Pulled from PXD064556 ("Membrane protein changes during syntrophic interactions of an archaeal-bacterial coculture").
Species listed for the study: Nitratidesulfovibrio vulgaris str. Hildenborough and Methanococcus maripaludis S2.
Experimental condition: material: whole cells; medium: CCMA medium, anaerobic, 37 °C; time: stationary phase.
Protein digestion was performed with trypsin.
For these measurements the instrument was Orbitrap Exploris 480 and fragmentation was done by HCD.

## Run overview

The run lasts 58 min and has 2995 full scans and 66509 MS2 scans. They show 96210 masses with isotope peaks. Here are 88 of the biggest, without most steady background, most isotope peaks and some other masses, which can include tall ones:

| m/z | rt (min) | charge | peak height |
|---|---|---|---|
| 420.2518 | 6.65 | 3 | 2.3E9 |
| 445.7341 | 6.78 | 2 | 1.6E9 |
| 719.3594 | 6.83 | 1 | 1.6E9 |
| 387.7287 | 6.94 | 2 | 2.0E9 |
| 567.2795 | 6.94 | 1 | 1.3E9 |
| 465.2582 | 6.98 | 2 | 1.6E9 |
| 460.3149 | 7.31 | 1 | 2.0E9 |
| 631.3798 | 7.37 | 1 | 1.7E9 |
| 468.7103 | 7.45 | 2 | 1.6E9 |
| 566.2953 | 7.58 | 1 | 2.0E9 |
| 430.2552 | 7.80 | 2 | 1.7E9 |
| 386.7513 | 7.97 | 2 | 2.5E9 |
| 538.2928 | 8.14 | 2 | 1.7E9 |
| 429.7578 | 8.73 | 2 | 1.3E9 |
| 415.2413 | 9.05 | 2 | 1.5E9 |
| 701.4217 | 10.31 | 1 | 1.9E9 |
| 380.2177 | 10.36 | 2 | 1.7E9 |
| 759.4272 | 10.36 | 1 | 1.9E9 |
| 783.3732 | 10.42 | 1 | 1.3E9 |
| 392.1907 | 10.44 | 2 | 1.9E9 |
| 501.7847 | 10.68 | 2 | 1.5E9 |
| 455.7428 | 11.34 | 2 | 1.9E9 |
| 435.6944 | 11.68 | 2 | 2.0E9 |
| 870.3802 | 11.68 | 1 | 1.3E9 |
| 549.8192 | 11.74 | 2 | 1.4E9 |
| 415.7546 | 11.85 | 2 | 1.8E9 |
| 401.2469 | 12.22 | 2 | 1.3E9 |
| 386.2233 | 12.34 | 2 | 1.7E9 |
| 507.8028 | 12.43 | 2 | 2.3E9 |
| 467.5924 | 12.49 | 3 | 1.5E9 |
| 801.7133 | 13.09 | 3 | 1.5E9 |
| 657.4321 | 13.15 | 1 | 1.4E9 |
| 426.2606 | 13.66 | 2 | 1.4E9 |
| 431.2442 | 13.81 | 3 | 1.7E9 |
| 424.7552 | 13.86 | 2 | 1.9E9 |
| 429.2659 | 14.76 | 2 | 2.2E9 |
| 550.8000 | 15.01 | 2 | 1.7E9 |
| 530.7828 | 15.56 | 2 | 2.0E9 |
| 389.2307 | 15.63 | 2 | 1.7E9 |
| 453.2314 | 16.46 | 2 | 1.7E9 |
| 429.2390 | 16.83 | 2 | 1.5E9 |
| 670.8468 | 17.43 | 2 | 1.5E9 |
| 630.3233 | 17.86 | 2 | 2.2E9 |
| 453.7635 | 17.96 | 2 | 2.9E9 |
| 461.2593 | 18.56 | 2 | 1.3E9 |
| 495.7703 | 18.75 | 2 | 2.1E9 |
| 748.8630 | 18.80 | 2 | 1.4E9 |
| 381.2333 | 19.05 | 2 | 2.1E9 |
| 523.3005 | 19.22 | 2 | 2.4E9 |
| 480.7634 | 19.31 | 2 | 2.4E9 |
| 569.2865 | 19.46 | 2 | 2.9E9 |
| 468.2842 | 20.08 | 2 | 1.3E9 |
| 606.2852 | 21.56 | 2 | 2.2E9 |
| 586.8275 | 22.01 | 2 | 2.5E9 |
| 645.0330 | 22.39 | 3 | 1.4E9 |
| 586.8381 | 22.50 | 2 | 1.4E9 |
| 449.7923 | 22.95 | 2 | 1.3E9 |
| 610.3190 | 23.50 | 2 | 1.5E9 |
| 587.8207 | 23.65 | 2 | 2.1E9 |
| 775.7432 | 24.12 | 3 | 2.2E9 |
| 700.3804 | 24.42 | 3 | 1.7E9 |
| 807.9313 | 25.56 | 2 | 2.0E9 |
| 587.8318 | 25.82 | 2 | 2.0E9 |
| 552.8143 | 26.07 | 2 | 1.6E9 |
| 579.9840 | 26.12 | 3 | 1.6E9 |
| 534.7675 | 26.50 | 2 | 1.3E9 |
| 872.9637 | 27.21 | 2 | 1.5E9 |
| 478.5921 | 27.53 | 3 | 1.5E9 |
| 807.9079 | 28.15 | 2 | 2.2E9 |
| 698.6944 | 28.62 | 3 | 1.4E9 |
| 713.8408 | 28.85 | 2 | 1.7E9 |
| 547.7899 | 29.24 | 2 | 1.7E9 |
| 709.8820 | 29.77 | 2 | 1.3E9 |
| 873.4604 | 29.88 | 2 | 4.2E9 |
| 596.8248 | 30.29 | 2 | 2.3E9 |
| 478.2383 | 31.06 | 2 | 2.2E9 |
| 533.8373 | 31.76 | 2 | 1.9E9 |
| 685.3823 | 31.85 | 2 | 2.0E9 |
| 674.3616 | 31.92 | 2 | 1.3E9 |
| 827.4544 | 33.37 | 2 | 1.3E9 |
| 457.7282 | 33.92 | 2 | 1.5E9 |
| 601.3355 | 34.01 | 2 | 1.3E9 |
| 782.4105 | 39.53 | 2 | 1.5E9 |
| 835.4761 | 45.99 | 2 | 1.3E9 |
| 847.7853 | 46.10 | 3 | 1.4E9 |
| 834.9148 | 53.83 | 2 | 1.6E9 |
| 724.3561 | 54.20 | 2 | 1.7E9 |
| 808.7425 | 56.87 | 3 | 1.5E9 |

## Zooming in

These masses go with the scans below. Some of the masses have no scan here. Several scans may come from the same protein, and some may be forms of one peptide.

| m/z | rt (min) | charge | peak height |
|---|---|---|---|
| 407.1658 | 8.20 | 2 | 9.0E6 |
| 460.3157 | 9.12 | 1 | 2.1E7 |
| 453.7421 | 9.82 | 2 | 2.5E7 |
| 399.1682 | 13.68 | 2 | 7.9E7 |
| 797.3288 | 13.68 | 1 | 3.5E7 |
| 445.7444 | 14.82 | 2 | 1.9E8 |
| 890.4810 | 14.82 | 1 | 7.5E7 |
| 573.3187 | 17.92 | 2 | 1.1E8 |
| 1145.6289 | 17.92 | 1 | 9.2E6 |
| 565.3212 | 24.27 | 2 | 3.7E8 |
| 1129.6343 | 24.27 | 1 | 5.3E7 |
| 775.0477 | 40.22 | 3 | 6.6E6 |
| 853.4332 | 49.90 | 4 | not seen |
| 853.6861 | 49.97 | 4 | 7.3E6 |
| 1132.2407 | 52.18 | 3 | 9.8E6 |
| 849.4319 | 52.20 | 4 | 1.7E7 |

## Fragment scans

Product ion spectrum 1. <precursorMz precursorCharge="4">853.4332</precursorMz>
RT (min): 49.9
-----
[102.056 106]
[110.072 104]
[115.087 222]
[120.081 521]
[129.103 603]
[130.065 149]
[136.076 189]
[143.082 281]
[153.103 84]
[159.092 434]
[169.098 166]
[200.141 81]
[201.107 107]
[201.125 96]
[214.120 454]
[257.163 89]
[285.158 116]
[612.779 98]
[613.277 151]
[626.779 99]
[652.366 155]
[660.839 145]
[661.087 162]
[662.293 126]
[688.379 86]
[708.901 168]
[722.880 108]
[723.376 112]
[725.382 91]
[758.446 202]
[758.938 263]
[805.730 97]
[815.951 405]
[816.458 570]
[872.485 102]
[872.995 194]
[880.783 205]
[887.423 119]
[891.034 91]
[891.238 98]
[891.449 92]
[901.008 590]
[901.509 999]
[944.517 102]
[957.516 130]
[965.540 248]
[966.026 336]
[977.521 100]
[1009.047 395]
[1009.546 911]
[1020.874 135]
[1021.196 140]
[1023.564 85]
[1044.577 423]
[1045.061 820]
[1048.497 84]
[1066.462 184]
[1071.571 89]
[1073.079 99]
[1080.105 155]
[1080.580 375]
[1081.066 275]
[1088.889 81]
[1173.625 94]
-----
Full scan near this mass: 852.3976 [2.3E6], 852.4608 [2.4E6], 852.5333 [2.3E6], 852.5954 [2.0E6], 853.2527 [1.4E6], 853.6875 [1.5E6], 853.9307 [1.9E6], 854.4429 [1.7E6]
What each peak is: y9 = 977.521, y12^2+ +GRL = 652.366, y13^2+ +L = 708.901, y14^2+ +V = 758.446, y15^2+ +D = 815.951, y16^2+ +I = 872.485, y17^2+ +G = 901.008, y18^2+ +E = 965.540, y19^2+ +S = 1009.047, y20^2+ +A = 1044.577, y21^2+ +A = 1080.105, b10 = 1066.462, b11^2+ +W = 626.779, b12^2+ +A = 662.293, y21-17^2+ = 1071.571, imm. E = 102.056, imm. F = 120.081, imm. W = 159.092, y15^2+ M+1 = 816.458, y17^2+ M+1 = 901.509, y19^2+ M+1 = 1009.546
Proposed sequence: FGM(ox)GDDRVATWAASEGIDVLGRLPFSLEAASR
Confidence: 90%
From: Iron-sulfur cluster-binding/ATPase domain protein (DVU_2104, Q72A93, Nitratidesulfovibrio vulgaris)

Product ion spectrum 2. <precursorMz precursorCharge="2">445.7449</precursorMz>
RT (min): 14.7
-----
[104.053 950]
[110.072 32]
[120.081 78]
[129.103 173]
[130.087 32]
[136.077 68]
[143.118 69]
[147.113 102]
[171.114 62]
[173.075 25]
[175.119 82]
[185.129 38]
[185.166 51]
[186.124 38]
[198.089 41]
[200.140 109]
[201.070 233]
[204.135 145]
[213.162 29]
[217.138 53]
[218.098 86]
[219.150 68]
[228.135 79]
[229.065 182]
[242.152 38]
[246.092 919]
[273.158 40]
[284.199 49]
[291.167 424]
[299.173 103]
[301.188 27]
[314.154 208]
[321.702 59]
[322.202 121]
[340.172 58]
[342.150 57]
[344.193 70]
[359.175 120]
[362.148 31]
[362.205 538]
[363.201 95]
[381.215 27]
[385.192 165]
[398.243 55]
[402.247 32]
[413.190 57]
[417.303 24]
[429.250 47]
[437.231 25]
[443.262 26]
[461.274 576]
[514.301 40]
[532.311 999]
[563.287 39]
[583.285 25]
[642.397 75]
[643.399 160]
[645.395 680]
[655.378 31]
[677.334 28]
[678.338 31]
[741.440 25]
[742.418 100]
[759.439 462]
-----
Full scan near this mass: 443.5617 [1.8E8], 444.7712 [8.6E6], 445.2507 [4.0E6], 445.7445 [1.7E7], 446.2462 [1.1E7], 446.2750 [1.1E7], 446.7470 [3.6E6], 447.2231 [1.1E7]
What each peak is: y1 +K = 147.113, y2 +G = 204.135, y3 +S = 291.167, y4 +A = 362.205, y5 +V = 461.274, y6 +A = 532.311, y7 +I = 645.395, y8 +N = 759.439, b2 +MN = 246.092, b3 +I = 359.175, y1-18 = 129.103, y1-17 = 130.087, y2-18 = 186.124, y3-18 = 273.158, y4-18 = 344.193, y5-18 = 443.262, y6-18 = 514.301, y8-17 = 742.418, b2-17 = 229.065, b3-17 = 342.150, b4-17 = 413.190, a2 = 218.098, precursor-17^2+ = 437.231, int(AV-28) = 143.118, int(AV) = 171.114, int(IA) = 185.129, int(NI-28) = 200.140, int(NI) = 228.135, int(AVA) = 242.152, int(IAV) = 284.199, int(NIA) = 299.173, int(NIAV) = 398.243, imm. M = 104.053
Proposed sequence: MNIAVASGK
Confidence: 99%
From: Iron-sulfur cluster-binding/ATPase domain protein (DVU_2104, Q72A93, Nitratidesulfovibrio vulgaris)

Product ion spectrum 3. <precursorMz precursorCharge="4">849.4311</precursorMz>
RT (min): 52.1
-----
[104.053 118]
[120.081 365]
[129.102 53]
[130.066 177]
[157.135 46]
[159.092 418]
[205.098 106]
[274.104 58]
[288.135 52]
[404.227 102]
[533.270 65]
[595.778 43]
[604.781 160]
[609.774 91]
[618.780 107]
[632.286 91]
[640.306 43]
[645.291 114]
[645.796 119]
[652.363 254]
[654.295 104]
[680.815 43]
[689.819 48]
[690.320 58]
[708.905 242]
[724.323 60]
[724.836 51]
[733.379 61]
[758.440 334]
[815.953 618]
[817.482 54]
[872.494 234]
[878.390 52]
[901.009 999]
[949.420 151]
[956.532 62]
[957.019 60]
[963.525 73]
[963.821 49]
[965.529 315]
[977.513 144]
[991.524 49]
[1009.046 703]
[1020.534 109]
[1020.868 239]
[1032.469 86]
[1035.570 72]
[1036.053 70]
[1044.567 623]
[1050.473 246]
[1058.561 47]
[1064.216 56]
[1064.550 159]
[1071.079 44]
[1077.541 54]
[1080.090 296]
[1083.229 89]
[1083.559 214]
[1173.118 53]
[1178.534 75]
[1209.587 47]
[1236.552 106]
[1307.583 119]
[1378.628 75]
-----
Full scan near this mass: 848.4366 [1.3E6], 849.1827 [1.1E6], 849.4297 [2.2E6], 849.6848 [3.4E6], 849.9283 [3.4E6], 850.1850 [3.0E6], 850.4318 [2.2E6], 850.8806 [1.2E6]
Relative to scan 1, this peptide measures about 16.01 Da lighter. The peaks in common include that scan's y14^2+, y15^2+, y16^2+, y17^2+, y18^2+, y19^2+, y20^2+ and y21^2+. Moved by the same mass, divided by the ion's charge: that scan's b10 to 1050.473, b11^2+ to 618.780, b12^2+ to 654.295.
What each peak is: y4 = 404.227, y5 +E = 533.270, y7 +SL = 733.379, y9 +PF = 977.513, y12^2+ +GRL = 652.363, y13^2+ +L = 708.905, y14^2+ +V = 758.440, y15^2+ +D = 815.953, y16^2+ +I = 872.494, y17^2+ +G = 901.009, y18^2+ +E = 965.529, y19^2+ +S = 1009.046, y20^2+ +A = 1044.567, y21^2+ +A = 1080.090, y22^2+ +W = 1173.118, y29^3+ = 1020.534, y30^3+ +M = 1064.216, y31^3+ +G = 1083.229, b2 +FG = 205.098, b8 = 878.390, b9 +A = 949.420, b10 +T = 1050.473, b11 +W = 1236.552, b11^2+ = 618.780, b12 +A = 1307.583, b12^2+ = 654.295, b13 +A = 1378.628, b13^2+ = 689.819, y18-18^2+ = 956.532, y18-17^2+ = 957.019, y20-18^2+ = 1035.570, y20-17^2+ = 1036.053, y21-18^2+ = 1071.079, b10-18 = 1032.469, b11-18^2+ = 609.774, b12-18^2+ = 645.291, b13-18^2+ = 680.815, b14-18^2+ = 724.323, int(SEG) = 274.104, int(TW) = 288.135, imm. M = 104.053, imm. F = 120.081, imm. W = 159.092, b12-18^2+ M+1 = 645.796, b13^2+ M+1 = 690.320, y29^3+ M+1 = 1020.868, y30^3+ M+1 = 1064.550, y31^3+ M+1 = 1083.559
Proposed sequence: FGMGDDRVATWAASEGIDVLGRLPFSLEAASR
Confidence: 99%
From: Iron-sulfur cluster-binding/ATPase domain protein (DVU_2104, Q72A93, Nitratidesulfovibrio vulgaris)

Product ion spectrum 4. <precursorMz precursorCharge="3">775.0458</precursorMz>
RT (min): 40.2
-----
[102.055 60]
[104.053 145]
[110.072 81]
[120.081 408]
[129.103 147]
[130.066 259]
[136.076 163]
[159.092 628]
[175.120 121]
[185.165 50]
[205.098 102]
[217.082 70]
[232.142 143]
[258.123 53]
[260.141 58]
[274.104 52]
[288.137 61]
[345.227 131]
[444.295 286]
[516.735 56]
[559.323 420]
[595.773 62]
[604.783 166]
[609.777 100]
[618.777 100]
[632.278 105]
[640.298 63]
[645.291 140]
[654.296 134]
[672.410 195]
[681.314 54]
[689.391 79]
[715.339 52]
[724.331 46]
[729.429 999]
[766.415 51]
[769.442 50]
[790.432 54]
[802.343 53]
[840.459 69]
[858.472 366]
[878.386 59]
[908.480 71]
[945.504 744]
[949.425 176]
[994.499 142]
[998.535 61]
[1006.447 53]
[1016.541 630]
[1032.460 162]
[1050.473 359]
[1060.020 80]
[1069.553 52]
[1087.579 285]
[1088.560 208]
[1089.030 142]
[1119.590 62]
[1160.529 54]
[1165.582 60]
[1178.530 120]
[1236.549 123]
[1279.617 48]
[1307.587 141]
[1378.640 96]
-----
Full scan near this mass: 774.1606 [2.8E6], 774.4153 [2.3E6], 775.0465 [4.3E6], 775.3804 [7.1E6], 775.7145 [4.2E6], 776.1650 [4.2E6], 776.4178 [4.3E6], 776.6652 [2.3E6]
Compared with scan 3, the neutral mass is about 1071.58 Da lighter. Shared peaks include that scan's b8, b9, b10, b11, b11^2+, b12, b12^2+ and b13.
What each peak is: y1 +R = 175.120, y2 +G = 232.142, y3 +L = 345.227, y4 +V = 444.295, y5 +D = 559.323, y6 +I = 672.410, y7 +G = 729.429, y8 +E = 858.472, y9 +S = 945.504, y10 +A = 1016.541, y11 +A = 1087.579, y17^2+ = 908.480, y19^2+ +GD = 994.499, y20^2+ +M = 1060.020, b2 +FG = 205.098, b8 = 878.386, b9 +A = 949.425, b10 +T = 1050.473, b11 +W = 1236.549, b11^2+ = 618.777, b12 +A = 1307.587, b12^2+ = 654.296, b13 +A = 1378.640, y8-18 = 840.459, y10-18 = 998.535, b10-18 = 1032.460, b10-18^2+ = 516.735, b11-18^2+ = 609.777, b12-18^2+ = 645.291, b14-18^2+ = 724.331, int(SE) = 217.082, int(WA) = 258.123, int(TW-28) = 260.141, int(SEG) = 274.104, int(TW) = 288.137, imm. E = 102.055, imm. M = 104.053, imm. F = 120.081, imm. W = 159.092
Proposed sequence: FGMGDDRVATWAASEGIDVLGR
Confidence: 99%
From: Iron-sulfur cluster-binding/ATPase domain protein (DVU_2104, Q72A93, Nitratidesulfovibrio vulgaris)

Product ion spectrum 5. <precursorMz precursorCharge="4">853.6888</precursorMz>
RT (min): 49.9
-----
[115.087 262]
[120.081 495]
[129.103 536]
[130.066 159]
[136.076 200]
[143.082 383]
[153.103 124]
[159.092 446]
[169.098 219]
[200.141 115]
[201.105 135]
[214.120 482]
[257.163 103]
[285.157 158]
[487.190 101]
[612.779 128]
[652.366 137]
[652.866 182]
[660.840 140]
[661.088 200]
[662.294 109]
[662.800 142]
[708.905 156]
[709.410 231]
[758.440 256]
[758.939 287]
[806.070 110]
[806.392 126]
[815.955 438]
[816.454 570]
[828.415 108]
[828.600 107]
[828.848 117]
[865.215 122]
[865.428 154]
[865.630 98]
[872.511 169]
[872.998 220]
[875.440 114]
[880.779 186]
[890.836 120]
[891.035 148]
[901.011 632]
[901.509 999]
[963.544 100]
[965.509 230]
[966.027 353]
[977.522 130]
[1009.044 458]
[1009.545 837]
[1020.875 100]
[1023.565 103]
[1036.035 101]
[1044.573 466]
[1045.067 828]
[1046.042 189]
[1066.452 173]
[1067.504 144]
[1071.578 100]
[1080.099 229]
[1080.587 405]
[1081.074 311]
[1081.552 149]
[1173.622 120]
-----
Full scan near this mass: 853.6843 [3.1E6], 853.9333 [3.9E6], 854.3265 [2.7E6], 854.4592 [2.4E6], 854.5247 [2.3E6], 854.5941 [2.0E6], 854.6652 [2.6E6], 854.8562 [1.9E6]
What each peak is: y9 = 977.522, y12^2+ +GRL = 652.366, y13^2+ +L = 708.905, y14^2+ +V = 758.440, y15^2+ +D = 815.955, y16^2+ +I = 872.511, y17^2+ +G = 901.011, y18^2+ +E = 965.509, y19^2+ +S = 1009.044, y20^2+ +A = 1044.573, y21^2+ +A = 1080.099, b10 = 1066.452, b12^2+ +WA = 662.294, y20-17^2+ = 1036.035, y21-17^2+ = 1071.578, imm. F = 120.081, imm. W = 159.092, y12^2+ M+1 = 652.866, b12^2+ M+1 = 662.800, y13^2+ M+1 = 709.410, y14^2+ M+1 = 758.939, y15^2+ M+1 = 816.454, y17^2+ M+1 = 901.509, y19^2+ M+1 = 1009.545, y20^2+ M+1 = 1045.067
Proposed sequence: FGM(ox)GDDRVATWAASEGIDVLGRLPFSLEAASR picked at isotope +1
Confidence: 80%
Alternative assignments: FGMGDDRVATW(ox)AASEGIDVLGRLPFSLEAASR picked at isotope +1, 10%
The doubt is over which residue is modified.
From: Iron-sulfur cluster-binding/ATPase domain protein (DVU_2104, Q72A93, Nitratidesulfovibrio vulgaris)

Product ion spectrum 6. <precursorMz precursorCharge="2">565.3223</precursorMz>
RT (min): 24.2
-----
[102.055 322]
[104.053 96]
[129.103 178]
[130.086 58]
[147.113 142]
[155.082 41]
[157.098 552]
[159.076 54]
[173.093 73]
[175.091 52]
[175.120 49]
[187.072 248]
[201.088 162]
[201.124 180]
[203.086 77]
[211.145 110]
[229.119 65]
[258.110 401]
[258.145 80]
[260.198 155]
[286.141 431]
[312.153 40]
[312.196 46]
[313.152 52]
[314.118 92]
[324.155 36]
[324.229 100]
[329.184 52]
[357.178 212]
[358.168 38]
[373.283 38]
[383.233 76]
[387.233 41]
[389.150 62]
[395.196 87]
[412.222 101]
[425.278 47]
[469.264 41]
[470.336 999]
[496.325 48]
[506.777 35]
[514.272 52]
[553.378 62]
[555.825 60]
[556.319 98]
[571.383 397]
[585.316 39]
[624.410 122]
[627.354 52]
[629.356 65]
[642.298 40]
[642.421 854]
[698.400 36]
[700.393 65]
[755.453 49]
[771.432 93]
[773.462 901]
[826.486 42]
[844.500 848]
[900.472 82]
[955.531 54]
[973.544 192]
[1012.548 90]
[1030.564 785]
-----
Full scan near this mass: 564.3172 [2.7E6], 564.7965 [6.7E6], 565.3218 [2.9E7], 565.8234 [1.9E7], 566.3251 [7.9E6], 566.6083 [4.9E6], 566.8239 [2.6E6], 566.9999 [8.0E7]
What each peak is: y1 +K = 147.113, y2 +I = 260.198, y3 +L = 373.283, y4 +P = 470.336, y5 +T = 571.383, y6 +A = 642.421, y7 +M = 773.462, y7^2+ = 387.233, y8 +A = 844.500, y9 +E = 973.544, y10 +G = 1030.564, b2 +VG = 157.098, b3 +E = 286.141, b4 +A = 357.178, y1-17 = 130.086, y5-18 = 553.378, y6-18 = 624.410, y7-18 = 755.453, y8-18 = 826.486, y9-18 = 955.531, y10-18 = 1012.548, y10-18^2+ = 506.777, b7-18 = 642.298, a2 = 129.103, a3 = 258.145, a4 = 329.184, precursor-18^2+ = 556.319, int(AT-18) = 155.082, int(GE-28) = 159.076, int(AT) = 173.093, int(AM-28) = 175.091, int(GE) = 187.072, int(EA) = 201.088, int(AM) = 203.086, int(PL) = 211.145, int(GEA) = 258.110, int(TPL) = 312.196, int(PLI) = 324.229, int(ATPL) = 383.233, int(GEAM) = 389.150, int(TPLI) = 425.278, imm. E = 102.055, imm. M = 104.053
Proposed sequence: VGEAMATPLIK
Confidence: 99%
From: Iron-sulfur cluster-binding/ATPase domain protein (DVU_2104, Q72A93, Nitratidesulfovibrio vulgaris)

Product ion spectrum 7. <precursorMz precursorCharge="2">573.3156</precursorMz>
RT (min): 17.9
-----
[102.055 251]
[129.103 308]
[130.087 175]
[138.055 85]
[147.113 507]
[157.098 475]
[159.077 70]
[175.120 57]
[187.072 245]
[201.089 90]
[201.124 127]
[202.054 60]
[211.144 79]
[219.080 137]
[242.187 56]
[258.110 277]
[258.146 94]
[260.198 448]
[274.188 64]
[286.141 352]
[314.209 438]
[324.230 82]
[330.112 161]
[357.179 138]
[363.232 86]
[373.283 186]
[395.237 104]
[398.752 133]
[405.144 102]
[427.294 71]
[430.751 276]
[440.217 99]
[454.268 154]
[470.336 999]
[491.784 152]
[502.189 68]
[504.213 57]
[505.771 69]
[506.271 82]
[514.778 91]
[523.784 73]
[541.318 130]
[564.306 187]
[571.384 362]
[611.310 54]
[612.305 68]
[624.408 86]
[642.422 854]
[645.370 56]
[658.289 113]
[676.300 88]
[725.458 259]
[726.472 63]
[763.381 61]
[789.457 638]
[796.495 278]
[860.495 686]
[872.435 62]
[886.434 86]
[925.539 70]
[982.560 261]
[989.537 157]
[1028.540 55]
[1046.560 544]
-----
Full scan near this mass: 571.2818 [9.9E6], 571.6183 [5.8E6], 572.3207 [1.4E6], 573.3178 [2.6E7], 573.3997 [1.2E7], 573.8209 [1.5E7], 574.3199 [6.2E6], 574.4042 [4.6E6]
Against scan 6, the neutral mass is about 15.99 Da heavier. Shared peaks include that scan's b3, b4, y1, y2, y3, y4, y5 and y6. Shifted by that mass: scan 6's y7 to 789.457, y8 to 860.495, y9 to 989.537, y10 to 1046.560.
What each peak is: y1 +K = 147.113, y2 +I = 260.198, y3 +L = 373.283, y4 +P = 470.336, y5 +T = 571.384, y6 +A = 642.422, y7 +M(ox) = 789.457, y8 +A = 860.495, y8^2+ = 430.751, y9 +E = 989.537, y10 +G = 1046.560, y10^2+ = 523.784, b2 +VG = 157.098, b3 +E = 286.141, b4 +A = 357.179, b5 +M(ox) = 504.213, b7 +AT = 676.300, b9 +PL = 886.434, y1-17 = 130.087, y2-18 = 242.187, y6-18 = 624.408, y7-64 = 725.458, y8-64 = 796.495, y8-64^2+ = 398.752, y9-64 = 925.539, y10-64 = 982.560, y10-18 = 1028.540, y10-64^2+ = 491.784, y10-18^2+ = 514.778, b5-64 = 440.217, b7-64 = 612.305, b7-18 = 658.289, a2 = 129.103, a3 = 258.146, precursor-64^2+ = 541.318, int(GE-28) = 159.077, int(GE) = 187.072, int(EA) = 201.089, int(PL) = 211.144, int(AM(ox)) = 219.080, int(GEA) = 258.110, int(PLI) = 324.230, int(GEAM(ox)) = 405.144, imm. E = 102.055
Proposed sequence: VGEAM(ox)ATPLIK
Confidence: 90%
From: Iron-sulfur cluster-binding/ATPase domain protein (DVU_2104, Q72A93, Nitratidesulfovibrio vulgaris)

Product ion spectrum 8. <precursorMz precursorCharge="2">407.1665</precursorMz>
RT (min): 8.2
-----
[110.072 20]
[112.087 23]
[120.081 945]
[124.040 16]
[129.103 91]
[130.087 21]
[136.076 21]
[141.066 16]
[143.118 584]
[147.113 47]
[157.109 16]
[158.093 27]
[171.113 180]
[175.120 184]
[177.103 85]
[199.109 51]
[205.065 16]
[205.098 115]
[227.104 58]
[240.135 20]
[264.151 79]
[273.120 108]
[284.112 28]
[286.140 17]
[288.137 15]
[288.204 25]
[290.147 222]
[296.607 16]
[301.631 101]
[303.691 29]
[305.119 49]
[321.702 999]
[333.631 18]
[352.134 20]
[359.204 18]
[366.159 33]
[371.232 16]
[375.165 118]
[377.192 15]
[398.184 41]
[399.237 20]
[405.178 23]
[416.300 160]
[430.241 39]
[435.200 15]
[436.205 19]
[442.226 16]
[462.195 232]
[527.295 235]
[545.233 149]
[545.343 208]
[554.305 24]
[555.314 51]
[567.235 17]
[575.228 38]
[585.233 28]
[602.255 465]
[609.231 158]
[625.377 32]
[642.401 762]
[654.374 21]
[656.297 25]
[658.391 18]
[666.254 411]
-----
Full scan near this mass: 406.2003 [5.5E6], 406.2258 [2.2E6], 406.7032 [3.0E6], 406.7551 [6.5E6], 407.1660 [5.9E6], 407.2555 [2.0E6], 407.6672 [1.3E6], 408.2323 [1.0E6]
Compared with scan 4, this peptide measures about 1509.80 Da lighter. The peaks in common include scan 4's b2 and y1. Moved by the same mass, divided by the ion's charge: that scan's y20^2+ to 305.119 (y5^2+ here).
What each peak is: y1 +R = 175.120, y2 +D = 290.147, y3 +D = 405.178, y4 +G = 462.195, y5 +M(ox) = 609.231, y5^2+ = 305.119, y6 +G = 666.254, y6^2+ = 333.631, b2 +FG = 205.098, b3 +M(ox) = 352.134, y1-18 = 157.109, y1-17 = 158.093, y2-17 = 273.120, y5-64 = 545.233, y5-17^2+ = 296.607, y6-64 = 602.255, y6-64^2+ = 301.631, b3-64 = 288.137, a2 = 177.103, precursor-64^2+ = 375.165, imm. R-17 = 112.087, imm. F = 120.081
Proposed sequence: FGM(ox)GDDR
Confidence: 99%
From: Iron-sulfur cluster-binding/ATPase domain protein (DVU_2104, Q72A93, Nitratidesulfovibrio vulgaris)

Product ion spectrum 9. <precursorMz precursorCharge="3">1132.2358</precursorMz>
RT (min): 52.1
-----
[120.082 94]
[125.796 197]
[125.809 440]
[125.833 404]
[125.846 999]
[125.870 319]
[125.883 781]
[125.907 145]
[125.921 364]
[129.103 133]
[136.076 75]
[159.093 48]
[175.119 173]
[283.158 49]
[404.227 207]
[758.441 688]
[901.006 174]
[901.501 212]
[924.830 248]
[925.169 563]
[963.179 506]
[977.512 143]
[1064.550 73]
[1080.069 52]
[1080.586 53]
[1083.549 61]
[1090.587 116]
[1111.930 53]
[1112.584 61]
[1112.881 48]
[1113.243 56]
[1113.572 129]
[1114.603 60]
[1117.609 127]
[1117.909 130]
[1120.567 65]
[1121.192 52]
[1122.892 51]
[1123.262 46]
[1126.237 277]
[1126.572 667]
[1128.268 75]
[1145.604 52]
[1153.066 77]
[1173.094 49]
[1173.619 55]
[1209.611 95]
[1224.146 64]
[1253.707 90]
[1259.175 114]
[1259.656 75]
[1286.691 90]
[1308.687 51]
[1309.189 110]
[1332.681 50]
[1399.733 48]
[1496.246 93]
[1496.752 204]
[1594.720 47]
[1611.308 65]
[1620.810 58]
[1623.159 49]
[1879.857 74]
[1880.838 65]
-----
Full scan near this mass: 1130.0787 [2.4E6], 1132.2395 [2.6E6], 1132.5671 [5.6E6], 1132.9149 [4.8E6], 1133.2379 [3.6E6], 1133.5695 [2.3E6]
The same neutral mass as scan 3, in a different charge state and at about the same time. The peaks in common include that scan's y4, y9, y14^2+, y17^2+, y21^2+ and y22^2+.
What each peak is: y1 +R = 175.119, y4 +AAS = 404.227, y9 = 977.512, y10 +L = 1090.587, y14^2+ = 758.441, y17^2+ +GID = 901.006, y21^2+ = 1080.069, y22^2+ +W = 1173.094, y24^2+ +AT = 1259.175, y25^2+ +V = 1308.687, b15 = 1594.720, b18 +GID = 1879.857, b22^2+ = 1153.066, b23^2+ +L = 1209.611, b28^2+ = 1496.246, y12-17 = 1286.691, precursor-18^3+ = 1126.237, precursor-17^3+ = 1126.572, imm. F = 120.082, imm. W = 159.093, y17^2+ M+1 = 901.501, y25^2+ M+1 = 1309.189, b28^2+ M+1 = 1496.752
Proposed sequence: FGMGDDRVATWAASEGIDVLGRLPFSLEAASR
Confidence: 90%
From: Iron-sulfur cluster-binding/ATPase domain protein (DVU_2104, Q72A93, Nitratidesulfovibrio vulgaris)

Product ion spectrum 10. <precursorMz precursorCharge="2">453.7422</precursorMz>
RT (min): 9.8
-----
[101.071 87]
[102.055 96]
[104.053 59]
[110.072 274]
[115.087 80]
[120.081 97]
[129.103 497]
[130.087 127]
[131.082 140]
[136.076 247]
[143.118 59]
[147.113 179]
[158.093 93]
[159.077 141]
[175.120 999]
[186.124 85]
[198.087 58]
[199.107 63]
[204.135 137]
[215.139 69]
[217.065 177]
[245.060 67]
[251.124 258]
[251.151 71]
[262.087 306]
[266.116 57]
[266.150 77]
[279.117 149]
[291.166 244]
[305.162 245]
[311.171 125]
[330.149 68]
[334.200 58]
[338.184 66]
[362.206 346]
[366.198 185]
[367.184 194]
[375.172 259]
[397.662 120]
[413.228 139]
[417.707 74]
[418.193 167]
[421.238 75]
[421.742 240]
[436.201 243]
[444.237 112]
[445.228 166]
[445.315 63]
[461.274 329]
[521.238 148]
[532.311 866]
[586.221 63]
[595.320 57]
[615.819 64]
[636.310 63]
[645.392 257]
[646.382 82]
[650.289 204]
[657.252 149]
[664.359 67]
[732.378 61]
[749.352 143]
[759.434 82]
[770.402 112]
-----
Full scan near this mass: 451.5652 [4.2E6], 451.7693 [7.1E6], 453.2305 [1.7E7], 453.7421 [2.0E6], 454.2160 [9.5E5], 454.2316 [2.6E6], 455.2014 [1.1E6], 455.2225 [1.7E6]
Relative to scan 2, the neutral mass is about 15.99 Da heavier. Shared peaks include that scan's y1, y2, y3, y4, y5, y6, y7 and y8. Moved by the same mass: scan 2's b2 to 262.087, b3 to 375.172.
What each peak is: y1 +K = 147.113, y2 +G = 204.135, y3 +S = 291.166, y4 +A = 362.206, y5 +V = 461.274, y6 +A = 532.311, y7 +I = 645.392, y8 +N = 759.434, b2 +M(ox)N = 262.087, b3 +I = 375.172, y1-18 = 129.103, y1-17 = 130.087, y2-18 = 186.124, b2-64 = 198.087, b2-17 = 245.060, b3-64 = 311.171, precursor-64^2+ = 421.742, precursor-17^2+ = 445.228, imm. M = 104.053
Proposed sequence: M(ox)NIAVASGK
Confidence: 99%
From: Iron-sulfur cluster-binding/ATPase domain protein (DVU_2104, Q72A93, Nitratidesulfovibrio vulgaris)

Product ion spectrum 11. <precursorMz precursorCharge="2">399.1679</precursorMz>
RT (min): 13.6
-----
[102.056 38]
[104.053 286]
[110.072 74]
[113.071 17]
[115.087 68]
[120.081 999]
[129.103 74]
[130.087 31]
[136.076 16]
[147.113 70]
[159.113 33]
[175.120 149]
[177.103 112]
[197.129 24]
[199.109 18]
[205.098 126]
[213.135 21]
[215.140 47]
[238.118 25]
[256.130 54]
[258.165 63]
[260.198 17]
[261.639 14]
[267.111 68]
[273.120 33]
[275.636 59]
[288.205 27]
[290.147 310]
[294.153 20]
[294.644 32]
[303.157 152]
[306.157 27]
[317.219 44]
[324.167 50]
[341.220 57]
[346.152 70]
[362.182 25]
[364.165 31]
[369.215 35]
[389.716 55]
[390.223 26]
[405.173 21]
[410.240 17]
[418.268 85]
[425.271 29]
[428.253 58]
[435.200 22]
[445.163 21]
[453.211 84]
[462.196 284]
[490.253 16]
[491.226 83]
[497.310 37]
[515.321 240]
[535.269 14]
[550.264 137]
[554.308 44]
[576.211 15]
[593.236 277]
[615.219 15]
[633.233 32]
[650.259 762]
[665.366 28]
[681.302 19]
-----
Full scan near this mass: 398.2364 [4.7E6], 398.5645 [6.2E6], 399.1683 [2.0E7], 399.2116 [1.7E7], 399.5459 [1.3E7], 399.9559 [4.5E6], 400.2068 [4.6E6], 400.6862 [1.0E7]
Against scan 8, the neutral mass is about 16.00 Da lighter. Recurring here: that scan's b2, y1, y2, y3 and y4. Moved by the same mass: that scan's y5 to 593.236, y6 to 650.259.
What each peak is: y1 +R = 175.120, y2 +D = 290.147, y3 +D = 405.173, y4 +G = 462.196, y5 +M = 593.236, y6 +G = 650.259, b2 +FG = 205.098, y2-17 = 273.120, y5-17 = 576.211, y6-17 = 633.233, a2 = 177.103, imm. M = 104.053, imm. F = 120.081
Proposed sequence: FGMGDDR
Confidence: 99%
From: Iron-sulfur cluster-binding/ATPase domain protein (DVU_2104, Q72A93, Nitratidesulfovibrio vulgaris)
Further peaks fit a co-eluting peptide: SVHEPMPTGIK/3 at m/z 399.21, with y1 = 147.113, y2 = 260.198, y3 = 317.219, b3 = 324.167, y4 = 418.268, b4 = 453.211, y5 = 515.321, b5 = 550.264, b6 = 681.302

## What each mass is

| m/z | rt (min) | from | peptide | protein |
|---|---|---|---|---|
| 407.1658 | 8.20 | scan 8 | FGM(ox)GDDR | Iron-sulfur cluster-binding/ATPase domain protein (Q72A93) |
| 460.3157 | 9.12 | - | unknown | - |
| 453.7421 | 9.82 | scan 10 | M(ox)NIAVASGK | Iron-sulfur cluster-binding/ATPase domain protein (Q72A93) |
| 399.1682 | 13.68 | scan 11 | FGMGDDR | Iron-sulfur cluster-binding/ATPase domain protein (Q72A93) |
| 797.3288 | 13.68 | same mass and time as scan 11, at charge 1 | FGMGDDR | Iron-sulfur cluster-binding/ATPase domain protein (Q72A93) |
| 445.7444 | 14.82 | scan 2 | MNIAVASGK | Iron-sulfur cluster-binding/ATPase domain protein (Q72A93) |
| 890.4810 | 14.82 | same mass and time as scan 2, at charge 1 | MNIAVASGK | Iron-sulfur cluster-binding/ATPase domain protein (Q72A93) |
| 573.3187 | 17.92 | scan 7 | VGEAM(ox)ATPLIK | Iron-sulfur cluster-binding/ATPase domain protein (Q72A93) |
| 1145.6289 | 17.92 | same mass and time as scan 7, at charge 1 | VGEAM(ox)ATPLIK | Iron-sulfur cluster-binding/ATPase domain protein (Q72A93) |
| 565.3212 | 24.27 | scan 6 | VGEAMATPLIK | Iron-sulfur cluster-binding/ATPase domain protein (Q72A93) |
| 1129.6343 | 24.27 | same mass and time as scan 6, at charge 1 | VGEAMATPLIK | Iron-sulfur cluster-binding/ATPase domain protein (Q72A93) |
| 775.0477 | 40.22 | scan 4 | FGMGDDRVATWAASEGIDVLGR | Iron-sulfur cluster-binding/ATPase domain protein (Q72A93) |
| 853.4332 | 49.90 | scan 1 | FGM(ox)GDDRVATWAASEGIDVLGRLPFSLEAASR | Iron-sulfur cluster-binding/ATPase domain protein (Q72A93) |
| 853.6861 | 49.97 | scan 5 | FGM(ox)GDDRVATWAASEGIDVLGRLPFSLEAASR picked at isotope +1 (site uncertain) | Iron-sulfur cluster-binding/ATPase domain protein (Q72A93) |
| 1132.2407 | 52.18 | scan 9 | FGMGDDRVATWAASEGIDVLGRLPFSLEAASR | Iron-sulfur cluster-binding/ATPase domain protein (Q72A93) |
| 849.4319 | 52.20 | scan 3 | FGMGDDRVATWAASEGIDVLGRLPFSLEAASR | Iron-sulfur cluster-binding/ATPase domain protein (Q72A93) |

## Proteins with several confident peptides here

- Scans 1, 2, 3, 4, 5, 6, 7, 8, 9, 10 and 11: 5 peptides of Iron-sulfur cluster-binding/ATPase domain protein (DVU_2104, Q72A93, Nitratidesulfovibrio vulgaris). These scans cover residues 1-9, 151-161 and 238-269 of its 301 residues.